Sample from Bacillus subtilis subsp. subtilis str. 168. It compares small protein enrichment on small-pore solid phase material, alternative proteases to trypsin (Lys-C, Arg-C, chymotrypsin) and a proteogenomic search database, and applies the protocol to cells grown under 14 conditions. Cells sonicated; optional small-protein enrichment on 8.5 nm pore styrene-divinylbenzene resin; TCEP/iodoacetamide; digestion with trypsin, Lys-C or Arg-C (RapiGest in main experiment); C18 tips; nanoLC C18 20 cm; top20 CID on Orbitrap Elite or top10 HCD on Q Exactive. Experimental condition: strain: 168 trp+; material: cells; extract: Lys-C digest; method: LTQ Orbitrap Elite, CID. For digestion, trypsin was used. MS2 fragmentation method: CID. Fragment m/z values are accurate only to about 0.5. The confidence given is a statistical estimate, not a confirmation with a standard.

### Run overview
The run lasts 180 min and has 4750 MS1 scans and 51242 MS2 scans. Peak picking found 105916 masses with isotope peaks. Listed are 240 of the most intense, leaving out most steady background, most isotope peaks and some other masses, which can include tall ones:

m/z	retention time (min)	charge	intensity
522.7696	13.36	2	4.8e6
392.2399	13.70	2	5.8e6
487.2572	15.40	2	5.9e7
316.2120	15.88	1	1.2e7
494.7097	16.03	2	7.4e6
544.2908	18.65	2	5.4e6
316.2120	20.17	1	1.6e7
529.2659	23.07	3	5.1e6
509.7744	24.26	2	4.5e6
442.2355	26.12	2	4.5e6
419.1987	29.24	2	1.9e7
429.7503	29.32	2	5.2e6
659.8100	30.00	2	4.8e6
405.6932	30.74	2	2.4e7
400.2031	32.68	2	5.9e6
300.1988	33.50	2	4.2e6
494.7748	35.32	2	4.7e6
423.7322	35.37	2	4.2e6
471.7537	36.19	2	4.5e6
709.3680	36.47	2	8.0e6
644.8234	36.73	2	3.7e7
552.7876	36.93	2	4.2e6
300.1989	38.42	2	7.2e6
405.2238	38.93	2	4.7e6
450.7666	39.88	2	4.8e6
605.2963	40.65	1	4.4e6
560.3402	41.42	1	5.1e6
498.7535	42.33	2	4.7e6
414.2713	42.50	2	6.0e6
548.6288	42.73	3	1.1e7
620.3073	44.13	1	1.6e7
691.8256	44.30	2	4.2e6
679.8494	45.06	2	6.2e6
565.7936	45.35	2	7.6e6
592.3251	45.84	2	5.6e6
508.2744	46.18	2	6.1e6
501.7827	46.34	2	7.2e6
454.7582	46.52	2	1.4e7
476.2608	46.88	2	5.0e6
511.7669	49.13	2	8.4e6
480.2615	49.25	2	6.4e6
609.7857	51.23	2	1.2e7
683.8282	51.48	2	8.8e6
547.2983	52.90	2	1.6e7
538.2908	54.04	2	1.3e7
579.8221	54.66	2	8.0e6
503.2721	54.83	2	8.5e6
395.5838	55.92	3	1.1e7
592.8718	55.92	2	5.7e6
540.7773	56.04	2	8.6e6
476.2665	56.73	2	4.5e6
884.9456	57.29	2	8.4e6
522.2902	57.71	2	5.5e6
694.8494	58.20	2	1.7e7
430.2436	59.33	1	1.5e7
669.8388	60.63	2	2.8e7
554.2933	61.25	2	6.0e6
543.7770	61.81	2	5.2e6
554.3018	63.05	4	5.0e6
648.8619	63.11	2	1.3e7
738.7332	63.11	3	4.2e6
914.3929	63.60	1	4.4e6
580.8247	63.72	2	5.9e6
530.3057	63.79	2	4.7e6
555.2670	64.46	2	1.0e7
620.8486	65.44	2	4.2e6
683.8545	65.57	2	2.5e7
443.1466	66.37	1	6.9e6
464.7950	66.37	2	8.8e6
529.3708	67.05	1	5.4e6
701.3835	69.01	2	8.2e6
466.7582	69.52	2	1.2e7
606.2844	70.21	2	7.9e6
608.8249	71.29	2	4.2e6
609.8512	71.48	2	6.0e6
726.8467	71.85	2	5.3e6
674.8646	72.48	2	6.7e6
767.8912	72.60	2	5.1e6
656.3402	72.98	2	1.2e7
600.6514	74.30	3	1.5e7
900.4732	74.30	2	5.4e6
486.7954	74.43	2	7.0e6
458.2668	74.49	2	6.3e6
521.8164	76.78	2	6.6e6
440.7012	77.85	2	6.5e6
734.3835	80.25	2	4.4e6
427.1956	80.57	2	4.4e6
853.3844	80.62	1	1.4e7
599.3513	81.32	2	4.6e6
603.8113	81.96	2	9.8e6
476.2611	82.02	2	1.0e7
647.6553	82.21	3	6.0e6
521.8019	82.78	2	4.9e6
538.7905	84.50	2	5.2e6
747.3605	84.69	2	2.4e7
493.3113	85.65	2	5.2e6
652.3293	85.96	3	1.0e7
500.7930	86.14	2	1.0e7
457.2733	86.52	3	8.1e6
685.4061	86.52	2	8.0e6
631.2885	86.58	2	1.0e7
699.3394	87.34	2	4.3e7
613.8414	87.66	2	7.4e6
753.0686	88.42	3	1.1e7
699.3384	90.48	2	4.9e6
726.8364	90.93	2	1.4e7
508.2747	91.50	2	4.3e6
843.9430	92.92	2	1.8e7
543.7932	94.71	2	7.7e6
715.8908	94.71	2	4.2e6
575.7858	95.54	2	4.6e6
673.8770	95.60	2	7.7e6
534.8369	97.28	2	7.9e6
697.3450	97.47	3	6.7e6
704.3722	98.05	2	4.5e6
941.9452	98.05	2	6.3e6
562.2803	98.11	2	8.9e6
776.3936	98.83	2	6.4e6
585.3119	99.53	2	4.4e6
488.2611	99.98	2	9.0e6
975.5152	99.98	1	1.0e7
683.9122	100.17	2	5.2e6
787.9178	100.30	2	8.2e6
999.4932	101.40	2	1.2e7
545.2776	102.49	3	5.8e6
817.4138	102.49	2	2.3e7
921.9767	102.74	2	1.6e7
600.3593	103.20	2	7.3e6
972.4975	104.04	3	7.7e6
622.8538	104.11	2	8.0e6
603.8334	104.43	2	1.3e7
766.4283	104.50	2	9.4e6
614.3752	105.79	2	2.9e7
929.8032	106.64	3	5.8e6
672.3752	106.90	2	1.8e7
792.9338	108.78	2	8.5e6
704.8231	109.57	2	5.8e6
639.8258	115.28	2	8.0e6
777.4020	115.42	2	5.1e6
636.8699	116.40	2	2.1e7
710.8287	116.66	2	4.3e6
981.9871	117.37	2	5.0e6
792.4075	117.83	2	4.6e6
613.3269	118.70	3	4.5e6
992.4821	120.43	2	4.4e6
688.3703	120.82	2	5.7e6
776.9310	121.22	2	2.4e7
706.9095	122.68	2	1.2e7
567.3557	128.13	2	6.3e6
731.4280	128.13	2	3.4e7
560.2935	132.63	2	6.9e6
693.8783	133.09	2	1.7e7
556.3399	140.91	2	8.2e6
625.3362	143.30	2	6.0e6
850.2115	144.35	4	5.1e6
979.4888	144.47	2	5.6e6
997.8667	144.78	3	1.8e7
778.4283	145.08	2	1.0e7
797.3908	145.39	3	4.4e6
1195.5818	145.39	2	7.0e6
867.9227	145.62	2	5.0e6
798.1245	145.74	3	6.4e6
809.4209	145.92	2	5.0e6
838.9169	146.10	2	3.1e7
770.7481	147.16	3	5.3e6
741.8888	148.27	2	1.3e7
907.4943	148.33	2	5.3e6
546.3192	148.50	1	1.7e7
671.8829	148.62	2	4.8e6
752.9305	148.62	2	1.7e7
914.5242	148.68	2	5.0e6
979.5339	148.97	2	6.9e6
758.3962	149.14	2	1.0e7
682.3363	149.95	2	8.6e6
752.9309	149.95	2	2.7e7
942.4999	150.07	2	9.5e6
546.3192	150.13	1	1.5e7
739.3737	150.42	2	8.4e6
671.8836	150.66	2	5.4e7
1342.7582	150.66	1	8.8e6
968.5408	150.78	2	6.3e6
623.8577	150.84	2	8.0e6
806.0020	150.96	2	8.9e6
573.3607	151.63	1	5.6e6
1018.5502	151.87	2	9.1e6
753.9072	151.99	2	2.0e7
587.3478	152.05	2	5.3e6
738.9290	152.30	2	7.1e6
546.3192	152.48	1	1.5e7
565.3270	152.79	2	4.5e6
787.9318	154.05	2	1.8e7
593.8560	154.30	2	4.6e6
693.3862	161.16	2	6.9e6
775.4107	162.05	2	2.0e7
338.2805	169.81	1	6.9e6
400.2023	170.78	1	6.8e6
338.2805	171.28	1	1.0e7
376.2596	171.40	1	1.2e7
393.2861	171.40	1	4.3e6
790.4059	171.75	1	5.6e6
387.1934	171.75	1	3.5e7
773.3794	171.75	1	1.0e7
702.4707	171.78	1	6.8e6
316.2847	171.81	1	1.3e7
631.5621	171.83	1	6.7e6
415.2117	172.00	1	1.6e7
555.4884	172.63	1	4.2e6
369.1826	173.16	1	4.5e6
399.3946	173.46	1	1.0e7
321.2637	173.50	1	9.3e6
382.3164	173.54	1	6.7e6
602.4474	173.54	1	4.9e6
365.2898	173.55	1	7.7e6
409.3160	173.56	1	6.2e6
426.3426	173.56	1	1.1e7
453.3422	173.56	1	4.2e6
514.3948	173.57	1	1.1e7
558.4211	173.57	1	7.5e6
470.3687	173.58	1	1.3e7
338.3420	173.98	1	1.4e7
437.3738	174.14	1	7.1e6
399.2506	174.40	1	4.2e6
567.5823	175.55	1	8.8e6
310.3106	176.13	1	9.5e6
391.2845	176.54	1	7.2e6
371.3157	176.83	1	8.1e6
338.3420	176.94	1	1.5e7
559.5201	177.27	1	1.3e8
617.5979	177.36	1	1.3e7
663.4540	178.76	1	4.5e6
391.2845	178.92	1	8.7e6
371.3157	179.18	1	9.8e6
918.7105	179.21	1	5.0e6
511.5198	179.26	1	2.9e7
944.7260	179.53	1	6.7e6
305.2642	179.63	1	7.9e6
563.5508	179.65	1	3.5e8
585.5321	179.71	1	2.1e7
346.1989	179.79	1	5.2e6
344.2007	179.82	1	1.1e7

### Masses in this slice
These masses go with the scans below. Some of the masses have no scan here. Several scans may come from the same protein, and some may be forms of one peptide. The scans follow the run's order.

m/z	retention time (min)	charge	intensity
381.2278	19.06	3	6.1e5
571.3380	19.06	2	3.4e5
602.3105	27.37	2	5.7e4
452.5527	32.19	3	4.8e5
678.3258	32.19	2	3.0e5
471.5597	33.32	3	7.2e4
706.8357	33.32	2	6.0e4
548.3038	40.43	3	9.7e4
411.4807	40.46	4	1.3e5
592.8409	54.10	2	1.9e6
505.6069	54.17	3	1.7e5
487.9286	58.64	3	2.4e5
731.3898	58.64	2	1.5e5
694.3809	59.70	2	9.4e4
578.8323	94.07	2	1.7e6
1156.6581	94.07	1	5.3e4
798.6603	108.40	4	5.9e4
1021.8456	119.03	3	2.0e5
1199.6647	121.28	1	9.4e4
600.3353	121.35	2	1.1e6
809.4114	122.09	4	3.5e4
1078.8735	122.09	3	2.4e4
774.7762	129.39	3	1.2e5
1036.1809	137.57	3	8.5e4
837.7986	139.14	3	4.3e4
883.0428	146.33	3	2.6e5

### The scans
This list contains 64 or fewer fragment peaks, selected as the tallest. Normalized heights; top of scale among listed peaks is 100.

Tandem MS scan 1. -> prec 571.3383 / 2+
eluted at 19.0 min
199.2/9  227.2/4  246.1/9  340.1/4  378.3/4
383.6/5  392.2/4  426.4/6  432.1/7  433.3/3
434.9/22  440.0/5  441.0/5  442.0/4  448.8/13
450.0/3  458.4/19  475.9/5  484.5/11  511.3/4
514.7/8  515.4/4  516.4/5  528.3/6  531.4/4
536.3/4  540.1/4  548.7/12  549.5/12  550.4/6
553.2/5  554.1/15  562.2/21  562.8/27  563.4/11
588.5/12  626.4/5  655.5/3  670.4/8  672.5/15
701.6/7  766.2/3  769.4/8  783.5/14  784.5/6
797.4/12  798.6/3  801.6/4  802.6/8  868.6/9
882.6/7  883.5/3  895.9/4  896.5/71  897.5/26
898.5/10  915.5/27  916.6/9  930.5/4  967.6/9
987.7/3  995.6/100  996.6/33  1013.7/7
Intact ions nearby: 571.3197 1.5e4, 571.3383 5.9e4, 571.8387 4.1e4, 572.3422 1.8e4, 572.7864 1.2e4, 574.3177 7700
Top hit: LINERGNVVK
Probability correct: 0.99
Source protein: Protein AroA(G) (aroA, P39912)
Fragment assignments: 199.2 a2, 227.2 b2, 246.1 y2, 448.8 b8++, 458.4 y8++, 516.4 y5, 562.2 precursor-H2O++, 626.4 b5, 672.5 y6, 769.4 a7, 783.5 y7-H2O, 797.4 b7, 798.6 b7 iso1, 868.6 a8, 896.5 b8, 915.5 y8, 916.6 y8 iso1, 967.6 a9, 995.6 b9, 996.6 b9 iso1

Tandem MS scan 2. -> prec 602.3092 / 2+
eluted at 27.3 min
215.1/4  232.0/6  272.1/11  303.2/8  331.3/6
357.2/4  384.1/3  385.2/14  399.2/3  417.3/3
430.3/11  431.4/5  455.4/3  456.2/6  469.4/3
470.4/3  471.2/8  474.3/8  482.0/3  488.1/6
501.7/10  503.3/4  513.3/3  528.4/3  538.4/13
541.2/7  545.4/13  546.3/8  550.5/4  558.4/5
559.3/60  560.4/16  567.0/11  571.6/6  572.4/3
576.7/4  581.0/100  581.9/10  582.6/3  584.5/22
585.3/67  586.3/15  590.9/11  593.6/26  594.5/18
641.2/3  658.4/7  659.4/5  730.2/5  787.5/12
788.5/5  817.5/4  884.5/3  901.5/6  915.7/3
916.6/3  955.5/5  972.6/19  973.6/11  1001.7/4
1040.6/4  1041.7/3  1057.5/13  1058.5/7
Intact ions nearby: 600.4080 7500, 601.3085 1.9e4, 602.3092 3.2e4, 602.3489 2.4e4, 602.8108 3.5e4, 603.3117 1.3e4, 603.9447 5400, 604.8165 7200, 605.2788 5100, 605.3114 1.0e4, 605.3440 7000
Top hit: AC(cam)GQEIAK(carb)GVK
Probability correct: 0.90
Source protein: DUF4352 domain-containing protein (yxkC, A0AAT9J480)
Fragment assignments: 232.0 b2, 272.1 b3-NH3, 303.2 y3, 385.2 y7-H2O++, 399.2 b4-H2O, 417.3 b4, 456.2 y4-H2O, 474.3 y4, 545.4 y5, 567.0 y10++, 593.6 precursor-H2O++, 641.2 b6-H2O, 658.4 y6, 730.2 b7, 787.5 y7, 788.5 y7 iso1, 884.5 b8-NH3, 901.5 b8, 915.7 y8, 955.5 y9-NH3, 972.6 y9, 973.6 y9 iso1, 1040.6 b10-NH3, 1041.7 b10-NH3 iso1, 1057.5 b10, 1058.5 b10 iso1

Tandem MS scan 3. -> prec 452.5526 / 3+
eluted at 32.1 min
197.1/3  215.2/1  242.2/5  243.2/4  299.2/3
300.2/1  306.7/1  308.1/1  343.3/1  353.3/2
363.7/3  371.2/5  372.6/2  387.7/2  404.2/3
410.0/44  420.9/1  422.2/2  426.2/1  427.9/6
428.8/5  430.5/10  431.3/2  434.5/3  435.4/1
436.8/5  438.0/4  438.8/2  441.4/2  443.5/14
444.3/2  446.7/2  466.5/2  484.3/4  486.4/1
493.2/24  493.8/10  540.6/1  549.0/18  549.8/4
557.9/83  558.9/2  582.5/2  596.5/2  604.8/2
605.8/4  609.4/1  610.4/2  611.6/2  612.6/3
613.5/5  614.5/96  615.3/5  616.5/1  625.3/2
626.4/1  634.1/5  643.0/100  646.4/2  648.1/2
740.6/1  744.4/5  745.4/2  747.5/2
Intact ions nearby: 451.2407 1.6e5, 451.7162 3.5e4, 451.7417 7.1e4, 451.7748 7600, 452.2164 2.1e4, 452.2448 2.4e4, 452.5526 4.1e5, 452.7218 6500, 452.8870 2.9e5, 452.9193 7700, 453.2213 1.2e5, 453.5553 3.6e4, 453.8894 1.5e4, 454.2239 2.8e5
Top hit: AGLELQEEDHSK
Probability correct: 0.99
Source protein: Protein AroA(G) (aroA, P39912)
Fragment assignments: 242.2 b3, 410.0 y10+++, 436.8 y7++, 493.2 y8++ or b9++, 549.0 y9-H2O++, 557.9 y9++, 614.5 y10++, 643.0 y11++, 744.4 y6, 745.4 y6 iso1

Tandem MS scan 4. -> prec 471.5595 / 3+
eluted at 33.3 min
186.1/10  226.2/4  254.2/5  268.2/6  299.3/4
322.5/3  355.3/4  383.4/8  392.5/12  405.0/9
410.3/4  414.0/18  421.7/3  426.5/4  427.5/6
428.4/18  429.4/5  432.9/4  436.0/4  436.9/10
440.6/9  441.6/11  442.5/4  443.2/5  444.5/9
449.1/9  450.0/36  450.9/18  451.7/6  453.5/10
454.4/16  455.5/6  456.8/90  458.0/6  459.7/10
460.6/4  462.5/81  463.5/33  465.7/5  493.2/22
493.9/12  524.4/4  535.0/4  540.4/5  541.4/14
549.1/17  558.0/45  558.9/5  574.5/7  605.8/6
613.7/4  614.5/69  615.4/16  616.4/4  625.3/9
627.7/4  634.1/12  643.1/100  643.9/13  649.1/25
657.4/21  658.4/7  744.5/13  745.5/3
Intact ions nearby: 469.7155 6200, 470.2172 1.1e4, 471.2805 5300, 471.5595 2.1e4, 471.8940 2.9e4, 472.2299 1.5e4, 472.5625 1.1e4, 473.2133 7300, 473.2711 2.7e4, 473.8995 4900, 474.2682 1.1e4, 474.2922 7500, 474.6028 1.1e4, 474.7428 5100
Relative to scan 3, this peptide measures about 57.02 Da heavier. Shared peaks include that scan's y6, y7++, y9++, y10++ and y11++. Shifted by that mass: scan 3's b3 to 299.3.
Top hit: (cam)-AGLELQEEDHSK
Probability correct: 0.85
Other contenders: anything else (confidence 0.15)
Source protein: Protein AroA(G) (aroA, P39912)
Fragment assignments: 186.1 b2, 299.3 b3, 428.4 b4, 429.4 b4 iso1, 436.9 y7++, 493.2 y8++, 541.4 b5, 558.0 y9++, 614.5 y10++, 634.1 b11++ or y11-H2O++, 643.1 y11++, 744.5 y6, 745.5 y6 iso1

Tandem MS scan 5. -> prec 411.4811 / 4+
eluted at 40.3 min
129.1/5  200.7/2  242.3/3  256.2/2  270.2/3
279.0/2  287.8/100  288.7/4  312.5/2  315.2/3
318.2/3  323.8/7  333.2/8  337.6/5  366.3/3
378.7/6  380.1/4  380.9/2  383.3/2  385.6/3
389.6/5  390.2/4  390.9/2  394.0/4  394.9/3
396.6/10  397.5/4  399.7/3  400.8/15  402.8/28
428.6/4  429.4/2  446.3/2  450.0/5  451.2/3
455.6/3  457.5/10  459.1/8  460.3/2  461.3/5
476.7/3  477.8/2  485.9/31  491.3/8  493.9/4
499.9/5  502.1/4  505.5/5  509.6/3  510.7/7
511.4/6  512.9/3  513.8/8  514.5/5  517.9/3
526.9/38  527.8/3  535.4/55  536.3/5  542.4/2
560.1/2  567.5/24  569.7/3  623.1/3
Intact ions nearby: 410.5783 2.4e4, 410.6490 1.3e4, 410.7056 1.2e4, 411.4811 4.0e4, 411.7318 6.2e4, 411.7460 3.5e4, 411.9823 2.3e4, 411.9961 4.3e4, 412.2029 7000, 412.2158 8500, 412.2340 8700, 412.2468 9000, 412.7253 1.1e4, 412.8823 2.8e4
Top hit: K(carb)KPEDTIVDIKGEK
Probability correct: 0.45
Other contenders: (carb)-KKPEDTIVDIKGEK (confidence 0.35); KK(carb)PEDTIVDIKGEK (confidence 0.10)
These differ only in where the modification sits.
Source protein: Protein AroA(G) (aroA, P39912)
Fragment assignments, taking the likeliest candidate: 287.8 y5++, 333.2 y3, 461.3 y4, 535.4 b9++

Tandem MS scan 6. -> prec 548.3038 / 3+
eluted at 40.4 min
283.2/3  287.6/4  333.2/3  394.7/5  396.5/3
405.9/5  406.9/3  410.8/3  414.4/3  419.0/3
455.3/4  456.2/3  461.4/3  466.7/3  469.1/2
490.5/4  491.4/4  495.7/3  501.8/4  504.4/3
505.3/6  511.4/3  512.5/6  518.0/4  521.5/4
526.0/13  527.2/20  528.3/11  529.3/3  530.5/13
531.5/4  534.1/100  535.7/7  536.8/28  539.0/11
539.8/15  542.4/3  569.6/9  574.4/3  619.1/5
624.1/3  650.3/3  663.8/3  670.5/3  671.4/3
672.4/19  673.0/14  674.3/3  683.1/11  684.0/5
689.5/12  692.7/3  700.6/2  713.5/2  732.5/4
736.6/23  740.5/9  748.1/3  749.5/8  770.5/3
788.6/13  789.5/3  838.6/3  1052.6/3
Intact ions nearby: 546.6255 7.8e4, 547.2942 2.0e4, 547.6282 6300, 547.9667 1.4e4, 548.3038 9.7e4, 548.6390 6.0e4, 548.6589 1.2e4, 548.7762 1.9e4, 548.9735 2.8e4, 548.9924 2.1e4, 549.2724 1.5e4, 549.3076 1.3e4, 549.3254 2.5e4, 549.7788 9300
Top hit: (carb)-KKPEDTIVDIKGEK
Probability correct: 0.55
Other contenders: K(carb)KPEDTIVDIKGEK (confidence 0.30); anything else (confidence 0.15)
These differ only in where the modification sits.
Source protein: Protein AroA(G) (aroA, P39912)
Fragment assignments, taking the likeliest candidate: 333.2 y3, 461.4 y4, 574.4 y5, 671.4 y6-H2O, 672.4 y12++ or y6-NH3, 689.5 y6, 736.6 y13++, 788.6 y7, 789.5 y7 iso1

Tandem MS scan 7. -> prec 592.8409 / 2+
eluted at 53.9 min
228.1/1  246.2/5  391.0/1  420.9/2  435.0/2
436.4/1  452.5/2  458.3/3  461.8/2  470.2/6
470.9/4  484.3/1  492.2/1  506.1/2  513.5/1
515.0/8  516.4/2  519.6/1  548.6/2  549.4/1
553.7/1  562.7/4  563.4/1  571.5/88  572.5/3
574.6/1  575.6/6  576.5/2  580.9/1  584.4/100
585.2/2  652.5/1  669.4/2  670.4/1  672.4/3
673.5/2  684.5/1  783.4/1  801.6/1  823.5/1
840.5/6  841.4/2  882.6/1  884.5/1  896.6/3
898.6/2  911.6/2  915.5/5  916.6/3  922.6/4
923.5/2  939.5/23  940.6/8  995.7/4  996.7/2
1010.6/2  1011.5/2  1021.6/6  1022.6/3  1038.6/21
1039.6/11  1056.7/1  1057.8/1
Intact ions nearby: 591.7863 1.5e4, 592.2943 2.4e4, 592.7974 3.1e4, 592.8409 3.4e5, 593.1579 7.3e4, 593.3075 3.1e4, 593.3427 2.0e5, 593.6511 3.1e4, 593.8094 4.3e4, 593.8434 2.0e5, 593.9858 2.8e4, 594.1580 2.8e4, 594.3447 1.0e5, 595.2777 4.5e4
Relative to scan 1, the neutral mass is about 43.01 Da heavier. Recurring here: scan 1's y2, y6, y8 and y8++. Shifted by that mass: scan 1's b7 to 840.5, b8 to 939.5, b9 to 1038.6.
Top hit: (carb)-LINERGNVVK
Probability correct: 0.90
Source protein: Protein AroA(G) (aroA, P39912)
Fragment assignments: 246.2 y2, 458.3 y8++, 515.0 y9++, 672.4 y6, 840.5 b7, 841.4 b7 iso1, 911.6 a8, 915.5 y8, 916.6 y8 iso1, 922.6 b8-NH3, 923.5 b8-NH3 iso1, 939.5 b8, 940.6 b8 iso1, 1011.5 y9-NH3, 1021.6 b9-NH3, 1022.6 b9-NH3 iso1, 1038.6 b9, 1039.6 b9 iso1

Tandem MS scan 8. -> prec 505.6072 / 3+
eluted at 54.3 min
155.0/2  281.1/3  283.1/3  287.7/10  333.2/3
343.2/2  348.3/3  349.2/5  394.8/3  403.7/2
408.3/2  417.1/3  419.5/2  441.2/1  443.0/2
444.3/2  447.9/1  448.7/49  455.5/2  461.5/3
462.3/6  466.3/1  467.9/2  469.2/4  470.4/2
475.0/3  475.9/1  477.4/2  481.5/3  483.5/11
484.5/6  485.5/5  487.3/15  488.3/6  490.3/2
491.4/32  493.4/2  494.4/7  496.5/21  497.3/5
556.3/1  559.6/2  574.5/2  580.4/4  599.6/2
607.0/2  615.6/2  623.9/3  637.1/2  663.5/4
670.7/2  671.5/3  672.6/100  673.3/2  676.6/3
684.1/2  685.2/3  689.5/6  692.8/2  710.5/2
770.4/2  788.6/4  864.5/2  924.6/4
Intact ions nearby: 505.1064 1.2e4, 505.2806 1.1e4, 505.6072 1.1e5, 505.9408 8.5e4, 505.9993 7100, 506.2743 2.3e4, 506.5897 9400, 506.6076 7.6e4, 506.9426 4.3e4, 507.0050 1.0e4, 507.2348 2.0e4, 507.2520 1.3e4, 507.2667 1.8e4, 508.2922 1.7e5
Top hit: (carb)-KPEDTIVDIKGEK
Probability correct: 0.60
Other contenders: K(carb)PEDTIVDIKGEK (confidence 0.30)
These differ only in where the modification sits.
Source protein: Protein AroA(G) (aroA, P39912)
Fragment assignments, taking the likeliest candidate: 287.7 y5++, 333.2 y3, 394.8 y7++, 448.7 y12+++, 461.5 y4, 623.9 y11++, 672.6 y12++, 689.5 y6, 788.6 y7

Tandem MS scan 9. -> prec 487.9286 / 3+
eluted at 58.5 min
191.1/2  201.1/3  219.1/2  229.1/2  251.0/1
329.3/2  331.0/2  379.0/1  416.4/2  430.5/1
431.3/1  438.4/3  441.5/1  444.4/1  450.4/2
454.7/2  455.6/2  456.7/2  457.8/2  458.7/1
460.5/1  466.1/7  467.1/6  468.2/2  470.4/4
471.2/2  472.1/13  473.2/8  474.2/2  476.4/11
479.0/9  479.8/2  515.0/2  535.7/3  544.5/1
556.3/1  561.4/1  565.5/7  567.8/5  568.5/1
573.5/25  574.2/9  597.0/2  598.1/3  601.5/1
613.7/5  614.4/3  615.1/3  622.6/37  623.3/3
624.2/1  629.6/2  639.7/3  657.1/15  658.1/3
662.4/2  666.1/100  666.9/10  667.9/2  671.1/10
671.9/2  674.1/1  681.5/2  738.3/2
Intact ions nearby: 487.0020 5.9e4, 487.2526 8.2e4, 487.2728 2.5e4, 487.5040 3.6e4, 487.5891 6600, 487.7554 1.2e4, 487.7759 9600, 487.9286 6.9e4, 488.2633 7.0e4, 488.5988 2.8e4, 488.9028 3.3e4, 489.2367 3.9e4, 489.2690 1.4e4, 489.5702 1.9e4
Top hit: MSNTELELLRQK
Probability correct: 0.99
Source protein: Protein AroA(G) (aroA, P39912)
Fragment assignments: 201.1 b2-H2O, 219.1 b2, 450.4 y7++, 515.0 y8++, 565.5 y9++, 622.6 y10++, 657.1 y11-H2O++ or y5, 666.1 y11++

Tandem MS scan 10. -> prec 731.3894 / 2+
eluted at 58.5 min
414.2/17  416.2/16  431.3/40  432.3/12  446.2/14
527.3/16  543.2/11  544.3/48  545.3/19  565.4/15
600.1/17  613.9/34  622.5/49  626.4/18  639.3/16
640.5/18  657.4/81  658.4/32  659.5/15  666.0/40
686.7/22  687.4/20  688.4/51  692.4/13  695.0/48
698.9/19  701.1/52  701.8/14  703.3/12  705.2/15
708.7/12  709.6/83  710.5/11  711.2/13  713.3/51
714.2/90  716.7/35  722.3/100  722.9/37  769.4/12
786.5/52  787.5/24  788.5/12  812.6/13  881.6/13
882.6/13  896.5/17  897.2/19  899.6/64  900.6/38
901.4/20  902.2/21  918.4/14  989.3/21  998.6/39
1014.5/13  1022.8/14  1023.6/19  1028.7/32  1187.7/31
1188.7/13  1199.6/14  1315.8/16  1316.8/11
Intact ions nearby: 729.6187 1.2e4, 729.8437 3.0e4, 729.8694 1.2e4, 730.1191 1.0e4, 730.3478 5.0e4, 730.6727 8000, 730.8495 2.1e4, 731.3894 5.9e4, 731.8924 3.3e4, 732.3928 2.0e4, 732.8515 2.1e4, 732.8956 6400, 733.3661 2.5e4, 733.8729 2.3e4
Same neutral mass as scan 9, in a different charge state and at about the same time. Recurring here: scan 9's y9++, y10++ and y11++.
Top hit: MSNTELELLRQK
Probability correct: 0.99
Source protein: Protein AroA(G) (aroA, P39912)
Fragment assignments: 414.2 y3-NH3, 416.2 b4-H2O, 431.3 y3, 432.3 y3 iso1, 527.3 y4-NH3, 544.3 y4, 565.4 y9++, 622.5 y10++, 640.5 y5-NH3, 657.4 y5, 658.4 y5 iso1, 666.0 y11++, 722.3 precursor-H2O++, 769.4 y6-NH3, 786.5 y6, 787.5 y6 iso1, 881.6 y7-H2O, 882.6 y7-NH3, 899.6 y7, 900.6 y7 iso1, 918.4 b8, 1014.5 b9-NH3, 1028.7 y8, 1187.7 b10, 1188.7 b10 iso1, 1315.8 b11, 1316.8 b11 iso1

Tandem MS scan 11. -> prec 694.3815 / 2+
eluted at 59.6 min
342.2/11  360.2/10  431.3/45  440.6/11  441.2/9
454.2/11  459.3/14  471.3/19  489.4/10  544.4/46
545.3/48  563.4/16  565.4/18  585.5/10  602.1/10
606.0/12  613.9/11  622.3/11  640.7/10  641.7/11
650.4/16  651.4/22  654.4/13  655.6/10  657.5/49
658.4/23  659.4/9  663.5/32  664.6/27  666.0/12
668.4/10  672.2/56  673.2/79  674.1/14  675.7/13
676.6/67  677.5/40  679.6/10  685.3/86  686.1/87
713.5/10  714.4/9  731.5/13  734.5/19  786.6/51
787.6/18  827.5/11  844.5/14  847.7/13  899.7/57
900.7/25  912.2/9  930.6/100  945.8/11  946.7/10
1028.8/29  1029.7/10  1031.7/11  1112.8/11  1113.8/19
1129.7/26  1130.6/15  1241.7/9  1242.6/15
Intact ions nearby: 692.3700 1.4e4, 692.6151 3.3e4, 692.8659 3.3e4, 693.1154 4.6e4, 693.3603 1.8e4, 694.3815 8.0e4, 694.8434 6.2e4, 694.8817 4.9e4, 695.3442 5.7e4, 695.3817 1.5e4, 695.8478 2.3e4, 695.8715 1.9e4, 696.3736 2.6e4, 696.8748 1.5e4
Compared with scan 10, the neutral mass is about 74.02 Da lighter. Shared peaks include that scan's y3, y4, y5, y6, y7, y8 and y9++. Shifted by that mass: that scan's b8 to 844.5 (b7 here), b10 to 1113.8 (b9 here), b11 to 1241.7 (b10 here).
Top hit: (cam)-SNTELELLRQK
Probability correct: 0.65
Other contenders: anything else (confidence 0.35)
Source protein: Protein AroA(G) (aroA, P39912), if the peptide is right
Fragment assignments: 342.2 b3-H2O, 360.2 b3, 431.3 y3, 471.3 b4-H2O, 489.4 b4, 544.4 y4, 565.4 y9++, 657.5 y5, 658.4 y5 iso1, 685.3 precursor-H2O++, 713.5 b6-H2O, 731.5 b6, 786.6 y6, 787.6 y6 iso1, 827.5 b7-NH3, 844.5 b7, 899.7 y7, 900.7 y7 iso1, 1028.8 y8, 1029.7 y8 iso1, 1113.8 b9, 1129.7 y9, 1130.6 y9 iso1, 1241.7 b10

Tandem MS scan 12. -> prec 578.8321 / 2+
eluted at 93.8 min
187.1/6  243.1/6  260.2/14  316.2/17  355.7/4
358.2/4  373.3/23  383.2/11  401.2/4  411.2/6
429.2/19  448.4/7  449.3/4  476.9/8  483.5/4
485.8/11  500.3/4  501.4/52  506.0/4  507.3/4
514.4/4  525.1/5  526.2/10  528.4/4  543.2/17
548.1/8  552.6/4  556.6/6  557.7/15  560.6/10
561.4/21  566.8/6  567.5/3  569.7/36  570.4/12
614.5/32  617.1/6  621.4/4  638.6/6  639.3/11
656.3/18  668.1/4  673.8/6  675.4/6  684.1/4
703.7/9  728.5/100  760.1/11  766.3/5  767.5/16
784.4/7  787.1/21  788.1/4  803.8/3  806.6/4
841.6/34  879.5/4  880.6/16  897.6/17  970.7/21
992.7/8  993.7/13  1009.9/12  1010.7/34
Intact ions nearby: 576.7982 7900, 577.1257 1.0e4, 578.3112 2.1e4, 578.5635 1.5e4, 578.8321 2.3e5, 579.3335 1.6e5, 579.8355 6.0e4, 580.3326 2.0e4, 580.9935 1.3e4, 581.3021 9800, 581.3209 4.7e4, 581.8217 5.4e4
Top hit: ADELNLQILK
Probability correct: 0.99
Source protein: Protein AroA(G) (aroA, P39912)
Fragment assignments: 187.1 b2, 260.2 y2, 316.2 b3, 373.3 y3, 401.2 a4, 411.2 b4-H2O, 429.2 b4, 476.9 y8-H2O++, 485.8 y8++, 501.4 y4, 526.2 b5-NH3, 543.2 b5 or y9++, 569.7 precursor-H2O++, 614.5 y5, 639.3 b6-NH3, 656.3 b6, 728.5 y6, 766.3 b7-H2O, 784.4 b7, 841.6 y7, 879.5 b8-H2O, 880.6 b8-NH3, 897.6 b8, 970.7 y8, 992.7 b9-H2O, 993.7 b9-NH3, 1010.7 b9

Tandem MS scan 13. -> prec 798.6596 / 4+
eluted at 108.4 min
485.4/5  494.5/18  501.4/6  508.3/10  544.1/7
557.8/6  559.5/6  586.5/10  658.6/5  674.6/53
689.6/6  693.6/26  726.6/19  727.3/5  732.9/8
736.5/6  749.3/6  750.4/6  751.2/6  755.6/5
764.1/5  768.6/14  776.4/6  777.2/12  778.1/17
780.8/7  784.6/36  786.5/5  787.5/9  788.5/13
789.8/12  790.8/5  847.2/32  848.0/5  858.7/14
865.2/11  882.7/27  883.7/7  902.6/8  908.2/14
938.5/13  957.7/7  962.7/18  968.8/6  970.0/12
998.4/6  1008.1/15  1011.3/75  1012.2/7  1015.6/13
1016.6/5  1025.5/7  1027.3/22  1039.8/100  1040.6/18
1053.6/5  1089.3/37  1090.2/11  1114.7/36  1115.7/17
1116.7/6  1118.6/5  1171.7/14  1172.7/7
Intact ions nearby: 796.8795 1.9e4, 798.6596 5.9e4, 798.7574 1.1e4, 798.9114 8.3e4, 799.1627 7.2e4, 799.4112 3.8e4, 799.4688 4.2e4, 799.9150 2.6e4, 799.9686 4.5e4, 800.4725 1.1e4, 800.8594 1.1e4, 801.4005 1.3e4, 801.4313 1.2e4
Top hit: IGDGQQRFIVGPC(cam)AVESYEQVAEVAAAAKK
Probability correct: 0.99
Source protein: Protein AroA(G) (aroA, P39912)
Fragment assignments: 508.3 b9++, 559.5 y6, 586.5 b11++, 658.6 y7, 674.6 y19+++, 693.6 y20+++, 726.6 y21+++, 755.6 b7, 787.5 y8, 788.5 y15-H2O++, 847.2 y16++, 858.7 y9, 882.7 y17++, 902.6 b8, 908.2 b17++ or y25+++, 957.7 y10, 962.7 y18++, 1008.1 y28+++, 1011.3 y19++, 1015.6 b9, 1016.6 b9 iso1, 1027.3 y29+++, 1039.8 y20++, 1089.3 y21++, 1114.7 b10, 1115.7 b10 iso1, 1171.7 b11, 1172.7 b11 iso1

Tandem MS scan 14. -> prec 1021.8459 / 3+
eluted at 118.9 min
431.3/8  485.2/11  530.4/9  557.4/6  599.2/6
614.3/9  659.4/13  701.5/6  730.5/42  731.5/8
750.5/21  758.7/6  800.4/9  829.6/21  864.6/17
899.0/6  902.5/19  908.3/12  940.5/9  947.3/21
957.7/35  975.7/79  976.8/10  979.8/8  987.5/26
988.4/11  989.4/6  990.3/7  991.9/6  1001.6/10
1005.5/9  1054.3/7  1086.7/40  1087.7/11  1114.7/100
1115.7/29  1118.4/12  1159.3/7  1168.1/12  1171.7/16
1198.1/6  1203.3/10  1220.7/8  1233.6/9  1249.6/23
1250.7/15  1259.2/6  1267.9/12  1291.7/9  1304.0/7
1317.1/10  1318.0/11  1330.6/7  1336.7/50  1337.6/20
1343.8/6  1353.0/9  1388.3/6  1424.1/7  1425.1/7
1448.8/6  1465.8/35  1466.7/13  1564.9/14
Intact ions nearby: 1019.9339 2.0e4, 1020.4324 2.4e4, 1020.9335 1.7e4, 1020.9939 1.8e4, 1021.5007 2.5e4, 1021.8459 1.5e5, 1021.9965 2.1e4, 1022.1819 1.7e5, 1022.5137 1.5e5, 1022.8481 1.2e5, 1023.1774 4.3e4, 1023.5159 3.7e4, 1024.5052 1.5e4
Compared with scan 13, this peptide measures about 128.09 Da lighter. Shared peaks include that scan's b8, b10 and b11. Shifted by that mass: scan 13's y6 to 431.3 (y5 here), y7 to 530.4 (y6 here), y8 to 659.4 (y7 here), y9 to 730.5 (y8 here), y10 to 829.6 (y9 here).
Top hit: IGDGQQRFIVGPC(cam)AVESYEQVAEVAAAAK
Probability correct: 0.99
Source protein: Protein AroA(G) (aroA, P39912)
Fragment assignments: 431.3 y5, 530.4 y6, 599.2 b6, 659.4 y7, 730.5 y8, 731.5 y8 iso1, 750.5 b14++, 800.4 b15++, 829.6 y9, 864.6 b16++, 902.5 b8, 940.5 y10-NH3, 947.3 y18++, 957.7 y10, 975.7 y19++, 1054.3 b19++, 1086.7 y11, 1087.7 y11 iso1, 1114.7 b10, 1115.7 b10 iso1, 1118.4 b20++, 1171.7 b11, 1203.3 b22++, 1233.6 y23++, 1249.6 y12, 1267.9 b23++, 1317.1 b24++, 1336.7 y13, 1337.6 y13 iso1, 1343.8 b25-H2O++, 1353.0 b25++, 1388.3 b26++, 1424.1 b27++, 1448.8 y14-NH3, 1465.8 y14, 1466.7 y14 iso1, 1564.9 y15

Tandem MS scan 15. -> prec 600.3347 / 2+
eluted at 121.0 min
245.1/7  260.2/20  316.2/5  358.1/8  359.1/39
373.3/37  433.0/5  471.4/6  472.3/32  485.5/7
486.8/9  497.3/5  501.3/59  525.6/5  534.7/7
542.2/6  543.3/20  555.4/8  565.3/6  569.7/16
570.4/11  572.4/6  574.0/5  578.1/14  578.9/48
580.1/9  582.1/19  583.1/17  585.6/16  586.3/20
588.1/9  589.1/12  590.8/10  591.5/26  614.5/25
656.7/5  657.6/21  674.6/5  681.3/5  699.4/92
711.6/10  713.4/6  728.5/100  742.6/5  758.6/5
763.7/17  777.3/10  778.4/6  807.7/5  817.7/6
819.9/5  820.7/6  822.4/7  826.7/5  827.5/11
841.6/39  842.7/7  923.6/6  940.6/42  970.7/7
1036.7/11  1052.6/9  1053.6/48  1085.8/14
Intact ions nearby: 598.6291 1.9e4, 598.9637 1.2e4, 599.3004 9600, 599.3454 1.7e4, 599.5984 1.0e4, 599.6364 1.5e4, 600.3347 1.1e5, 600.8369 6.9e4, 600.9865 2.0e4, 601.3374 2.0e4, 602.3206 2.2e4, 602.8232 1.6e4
Against scan 12, this peptide measures about 43.01 Da heavier. Shared peaks include that scan's y2, y3, y4, y5, y6, y7 and y8. Shifted by that mass: that scan's b3 to 359.1, b4 to 472.3, b6 to 699.4, b7 to 827.5, b8 to 940.6.
Top hit: (carb)-ADELNLQILK
Probability correct: 0.90
Source protein: Protein AroA(G) (aroA, P39912)
Fragment assignments: 260.2 y2, 359.1 b3, 373.3 y3, 472.3 b4, 501.3 y4, 543.3 y9++, 586.3 b5, 591.5 precursor-H2O++, 614.5 y5, 681.3 b6-H2O, 699.4 b6, 728.5 y6, 827.5 b7, 841.6 y7, 842.7 y7 iso1, 923.6 b8-NH3, 940.6 b8, 970.7 y8, 1036.7 b9-NH3, 1053.6 b9

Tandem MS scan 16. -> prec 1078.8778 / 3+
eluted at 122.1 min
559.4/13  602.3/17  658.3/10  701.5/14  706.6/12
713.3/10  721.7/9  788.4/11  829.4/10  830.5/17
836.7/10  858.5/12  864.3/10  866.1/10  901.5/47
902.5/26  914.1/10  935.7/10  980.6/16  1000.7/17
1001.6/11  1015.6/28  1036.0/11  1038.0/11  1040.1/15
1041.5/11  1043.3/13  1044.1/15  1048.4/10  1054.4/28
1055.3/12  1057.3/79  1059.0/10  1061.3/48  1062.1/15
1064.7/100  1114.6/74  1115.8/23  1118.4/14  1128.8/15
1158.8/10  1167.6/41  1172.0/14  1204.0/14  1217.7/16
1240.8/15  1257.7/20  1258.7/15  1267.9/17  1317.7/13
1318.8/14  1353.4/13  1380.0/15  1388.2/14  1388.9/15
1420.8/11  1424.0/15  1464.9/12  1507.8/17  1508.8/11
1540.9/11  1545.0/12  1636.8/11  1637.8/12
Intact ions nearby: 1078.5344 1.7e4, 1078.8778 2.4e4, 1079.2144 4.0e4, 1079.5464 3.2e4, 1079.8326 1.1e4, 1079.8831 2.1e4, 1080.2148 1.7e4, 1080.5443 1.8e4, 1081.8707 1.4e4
Compared with scan 13, the neutral mass is about 43.00 Da heavier. Recurring here: that scan's b9 and b10. Moved by the same mass: that scan's y6 to 602.3, y7 to 701.5, y8 to 830.5, y9 to 901.5, y10 to 1000.7.
Top hit: IGDGQQRFIVGPC(cam)AVESYEQVAEVAAAAK(carb)K
Probability correct: 0.90
Source protein: Protein AroA(G) (aroA, P39912)
Fragment assignments: 602.3 y6, 701.5 y7, 830.5 y8, 901.5 y9, 980.6 b18-H2O++, 1000.7 y10, 1001.6 y10 iso1, 1015.6 b9, 1054.4 b19++, 1061.3 y20++, 1114.6 b10, 1115.8 b10 iso1, 1118.4 b20++, 1128.8 y11, 1167.6 b21++ or y22++, 1257.7 y12, 1258.7 y12 iso1, 1267.9 b23++, 1318.8 y24++, 1388.2 b26++, 1420.8 y13, 1424.0 b27++, 1507.8 y14, 1508.8 y14 iso1, 1545.0 b29++, 1636.8 y15, 1637.8 y15 iso1

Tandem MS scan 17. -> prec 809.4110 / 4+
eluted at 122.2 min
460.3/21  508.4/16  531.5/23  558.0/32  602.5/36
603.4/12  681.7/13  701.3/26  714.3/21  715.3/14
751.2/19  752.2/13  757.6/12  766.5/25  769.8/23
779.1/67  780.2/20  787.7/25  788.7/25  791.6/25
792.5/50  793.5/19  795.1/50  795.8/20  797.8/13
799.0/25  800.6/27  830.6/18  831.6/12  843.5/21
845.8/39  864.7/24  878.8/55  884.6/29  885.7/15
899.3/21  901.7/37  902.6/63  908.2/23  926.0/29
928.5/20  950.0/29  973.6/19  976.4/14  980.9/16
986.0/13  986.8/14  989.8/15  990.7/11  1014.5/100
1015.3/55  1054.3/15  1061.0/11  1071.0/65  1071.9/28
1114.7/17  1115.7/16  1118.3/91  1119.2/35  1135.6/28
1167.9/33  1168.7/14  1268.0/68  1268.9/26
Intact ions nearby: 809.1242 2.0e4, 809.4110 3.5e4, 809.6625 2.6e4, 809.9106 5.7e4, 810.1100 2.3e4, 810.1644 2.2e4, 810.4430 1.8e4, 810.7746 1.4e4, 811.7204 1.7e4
Same neutral mass as scan 16, at another charge and at about the same time. The peaks in common include that scan's b10, b19++, b20++, b23++, y6, y8 and y9.
Top hit: IGDGQQRFIVGPC(cam)AVESYEQVAEVAAAAK(carb)K
Probability correct: 0.90
Source protein: Protein AroA(G) (aroA, P39912)
Fragment assignments: 460.3 y4, 508.4 b9++, 531.5 y5, 558.0 b10++, 602.5 y6, 603.4 y6 iso1, 830.6 y8, 864.7 b16++, 884.6 b8-H2O or y9-NH3, 901.7 y9, 902.6 b8, 908.2 b17++, 989.8 b18++, 1054.3 b19++, 1114.7 b10, 1118.3 b20++, 1167.9 b21++, 1268.0 b23++

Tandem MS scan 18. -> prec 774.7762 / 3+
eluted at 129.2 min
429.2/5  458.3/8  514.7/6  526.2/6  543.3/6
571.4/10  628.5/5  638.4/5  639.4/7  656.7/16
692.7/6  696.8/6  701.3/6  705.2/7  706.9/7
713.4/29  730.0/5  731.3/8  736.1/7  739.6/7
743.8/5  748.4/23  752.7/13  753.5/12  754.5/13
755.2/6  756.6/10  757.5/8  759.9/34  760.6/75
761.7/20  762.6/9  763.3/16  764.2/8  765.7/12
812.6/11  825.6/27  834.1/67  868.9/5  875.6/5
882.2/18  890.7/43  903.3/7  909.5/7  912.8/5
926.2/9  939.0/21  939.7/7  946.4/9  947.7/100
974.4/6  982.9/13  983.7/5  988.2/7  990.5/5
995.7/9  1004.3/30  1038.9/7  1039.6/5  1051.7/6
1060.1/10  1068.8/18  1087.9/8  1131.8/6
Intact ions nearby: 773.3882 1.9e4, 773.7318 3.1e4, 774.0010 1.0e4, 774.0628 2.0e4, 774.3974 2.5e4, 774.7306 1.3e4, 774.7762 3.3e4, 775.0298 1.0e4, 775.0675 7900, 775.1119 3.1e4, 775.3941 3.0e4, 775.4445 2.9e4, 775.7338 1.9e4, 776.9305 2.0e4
Top hit: ADELNLQILK(carb)LINERGNVVK
Probability correct: 0.90
Source protein: Protein AroA(G) (aroA, P39912)
Fragment assignments: 429.2 b4, 458.3 y8++, 526.2 b5-NH3, 543.3 b5, 571.4 y10++, 713.4 y12++, 834.1 y14++, 890.7 y15++, 947.7 y16++, 1004.3 y17++, 1068.8 y18++

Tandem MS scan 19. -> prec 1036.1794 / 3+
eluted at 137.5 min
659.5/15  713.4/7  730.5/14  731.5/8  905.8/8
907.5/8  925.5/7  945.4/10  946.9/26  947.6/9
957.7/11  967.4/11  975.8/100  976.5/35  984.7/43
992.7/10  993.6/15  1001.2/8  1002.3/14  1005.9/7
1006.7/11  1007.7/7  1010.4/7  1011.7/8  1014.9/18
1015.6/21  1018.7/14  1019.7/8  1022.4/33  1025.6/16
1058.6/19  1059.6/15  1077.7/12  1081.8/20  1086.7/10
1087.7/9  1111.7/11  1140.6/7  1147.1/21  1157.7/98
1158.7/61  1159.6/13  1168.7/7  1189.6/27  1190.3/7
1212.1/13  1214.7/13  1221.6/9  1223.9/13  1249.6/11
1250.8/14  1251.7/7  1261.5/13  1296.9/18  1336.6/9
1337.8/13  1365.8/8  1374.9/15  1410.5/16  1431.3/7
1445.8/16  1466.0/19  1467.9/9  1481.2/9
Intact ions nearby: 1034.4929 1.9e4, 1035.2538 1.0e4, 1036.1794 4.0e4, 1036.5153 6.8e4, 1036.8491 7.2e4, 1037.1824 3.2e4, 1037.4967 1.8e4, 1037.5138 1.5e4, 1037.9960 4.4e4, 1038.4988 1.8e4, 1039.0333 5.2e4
Top hit: (carb)-IGDGQQRFIVGPC(cam)AVESYEQVAEVAAAAK
Probability correct: 0.30
Other contenders: anything else (confidence 0.70)
Source protein: Protein AroA(G) (aroA, P39912), if the peptide is right
Fragment assignments: 659.5 y7, 713.4 y8-NH3, 730.5 y8, 731.5 y8 iso1, 957.7 y10, 975.8 y19++, 1058.6 b9, 1059.6 b9 iso1, 1081.8 y21++, 1086.7 y11, 1087.7 y11 iso1, 1140.6 b10-NH3, 1157.7 b10, 1158.7 b10 iso1, 1214.7 b11, 1249.6 y12, 1336.6 y13

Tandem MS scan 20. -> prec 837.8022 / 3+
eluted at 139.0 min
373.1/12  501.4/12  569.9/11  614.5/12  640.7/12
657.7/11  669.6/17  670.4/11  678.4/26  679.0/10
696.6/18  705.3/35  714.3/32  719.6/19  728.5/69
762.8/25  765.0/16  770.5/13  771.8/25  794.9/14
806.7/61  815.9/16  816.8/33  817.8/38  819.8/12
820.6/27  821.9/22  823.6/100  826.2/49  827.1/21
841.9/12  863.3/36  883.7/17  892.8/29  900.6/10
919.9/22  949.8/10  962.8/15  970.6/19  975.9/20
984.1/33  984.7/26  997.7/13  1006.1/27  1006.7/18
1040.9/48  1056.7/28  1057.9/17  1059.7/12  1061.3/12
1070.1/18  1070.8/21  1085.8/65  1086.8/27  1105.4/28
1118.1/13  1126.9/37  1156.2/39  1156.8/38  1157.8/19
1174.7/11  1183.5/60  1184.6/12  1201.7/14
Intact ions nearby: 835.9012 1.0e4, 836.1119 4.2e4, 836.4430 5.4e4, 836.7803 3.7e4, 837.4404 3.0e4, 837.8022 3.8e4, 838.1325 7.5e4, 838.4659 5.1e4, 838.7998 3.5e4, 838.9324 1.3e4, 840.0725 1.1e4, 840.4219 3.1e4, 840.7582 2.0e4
Against scan 15, the neutral mass is about 1311.73 Da heavier. Shared peaks include scan 15's y4, y5, y7 and y8.
Top hit: SNTELELLRQK(carb)ADELNLQILK
Probability correct: 0.90
Source protein: Protein AroA(G) (aroA, P39912)
Fragment assignments: 501.4 y4, 614.5 y5, 678.4 b11++, 714.3 b12++, 728.5 y6 or y12++, 770.5 b7-NH3, 771.8 b13++, 806.7 y13++, 823.6 y7-H2O, 841.9 y7, 863.3 y14++, 892.8 b15++, 900.6 b8, 919.9 y15++, 949.8 b16++, 970.6 y8, 984.1 y16++, 1006.1 b17++, 1040.9 y17++, 1056.7 b9, 1057.9 b9 iso1, 1061.3 b18-H2O++, 1070.1 b18++, 1085.8 y9, 1086.8 y9 iso1, 1105.4 y18++, 1126.9 b19++, 1156.8 y10, 1157.8 y10 iso1, 1183.5 b20++

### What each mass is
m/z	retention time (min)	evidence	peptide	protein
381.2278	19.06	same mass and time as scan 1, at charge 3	LINERGNVVK	aroA
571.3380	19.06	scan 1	LINERGNVVK	aroA
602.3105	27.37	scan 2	AC(cam)GQEIAK(carb)GVK	yxkC
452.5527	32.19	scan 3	AGLELQEEDHSK	aroA
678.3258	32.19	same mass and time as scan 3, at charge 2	AGLELQEEDHSK	aroA
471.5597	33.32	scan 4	(cam)-AGLELQEEDHSK	aroA
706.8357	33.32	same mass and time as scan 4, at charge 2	(cam)-AGLELQEEDHSK	aroA
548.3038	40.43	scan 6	(carb)-KKPEDTIVDIKGEK (site uncertain)	aroA
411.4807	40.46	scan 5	K(carb)KPEDTIVDIKGEK (site uncertain)	aroA
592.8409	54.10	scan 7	(carb)-LINERGNVVK	aroA
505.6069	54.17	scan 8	(carb)-KPEDTIVDIKGEK (site uncertain)	aroA
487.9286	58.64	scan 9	MSNTELELLRQK	aroA
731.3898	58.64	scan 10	MSNTELELLRQK	aroA
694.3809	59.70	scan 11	(cam)-SNTELELLRQK (uncertain)	aroA, if the peptide is right
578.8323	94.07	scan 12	ADELNLQILK	aroA
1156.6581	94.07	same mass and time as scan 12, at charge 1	ADELNLQILK	aroA
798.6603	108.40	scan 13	IGDGQQRFIVGPC(cam)AVESYEQVAEVAAAAKK	aroA
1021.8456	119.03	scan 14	IGDGQQRFIVGPC(cam)AVESYEQVAEVAAAAK	aroA
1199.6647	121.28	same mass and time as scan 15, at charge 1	(carb)-ADELNLQILK	aroA
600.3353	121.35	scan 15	(carb)-ADELNLQILK	aroA
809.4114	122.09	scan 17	IGDGQQRFIVGPC(cam)AVESYEQVAEVAAAAK(carb)K	aroA
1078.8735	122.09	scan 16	IGDGQQRFIVGPC(cam)AVESYEQVAEVAAAAK(carb)K	aroA
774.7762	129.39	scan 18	ADELNLQILK(carb)LINERGNVVK	aroA
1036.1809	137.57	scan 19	(carb)-IGDGQQRFIVGPC(cam)AVESYEQVAEVAAAAK (only a guess)	aroA, if the peptide is right
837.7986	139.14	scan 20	SNTELELLRQK(carb)ADELNLQILK	aroA
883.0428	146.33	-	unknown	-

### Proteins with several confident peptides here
- Scans 1, 3, 4, 5, 6, 7, 8, 9, 10, 12, 13, 14, 15, 16, 17, 18 and 20: 10 peptides of Protein AroA(G) (aroA, P39912). These scans cover residues 1-32, 81-92 and 100-143 of its 358 residues. Scans 11 and 19 may belong here too.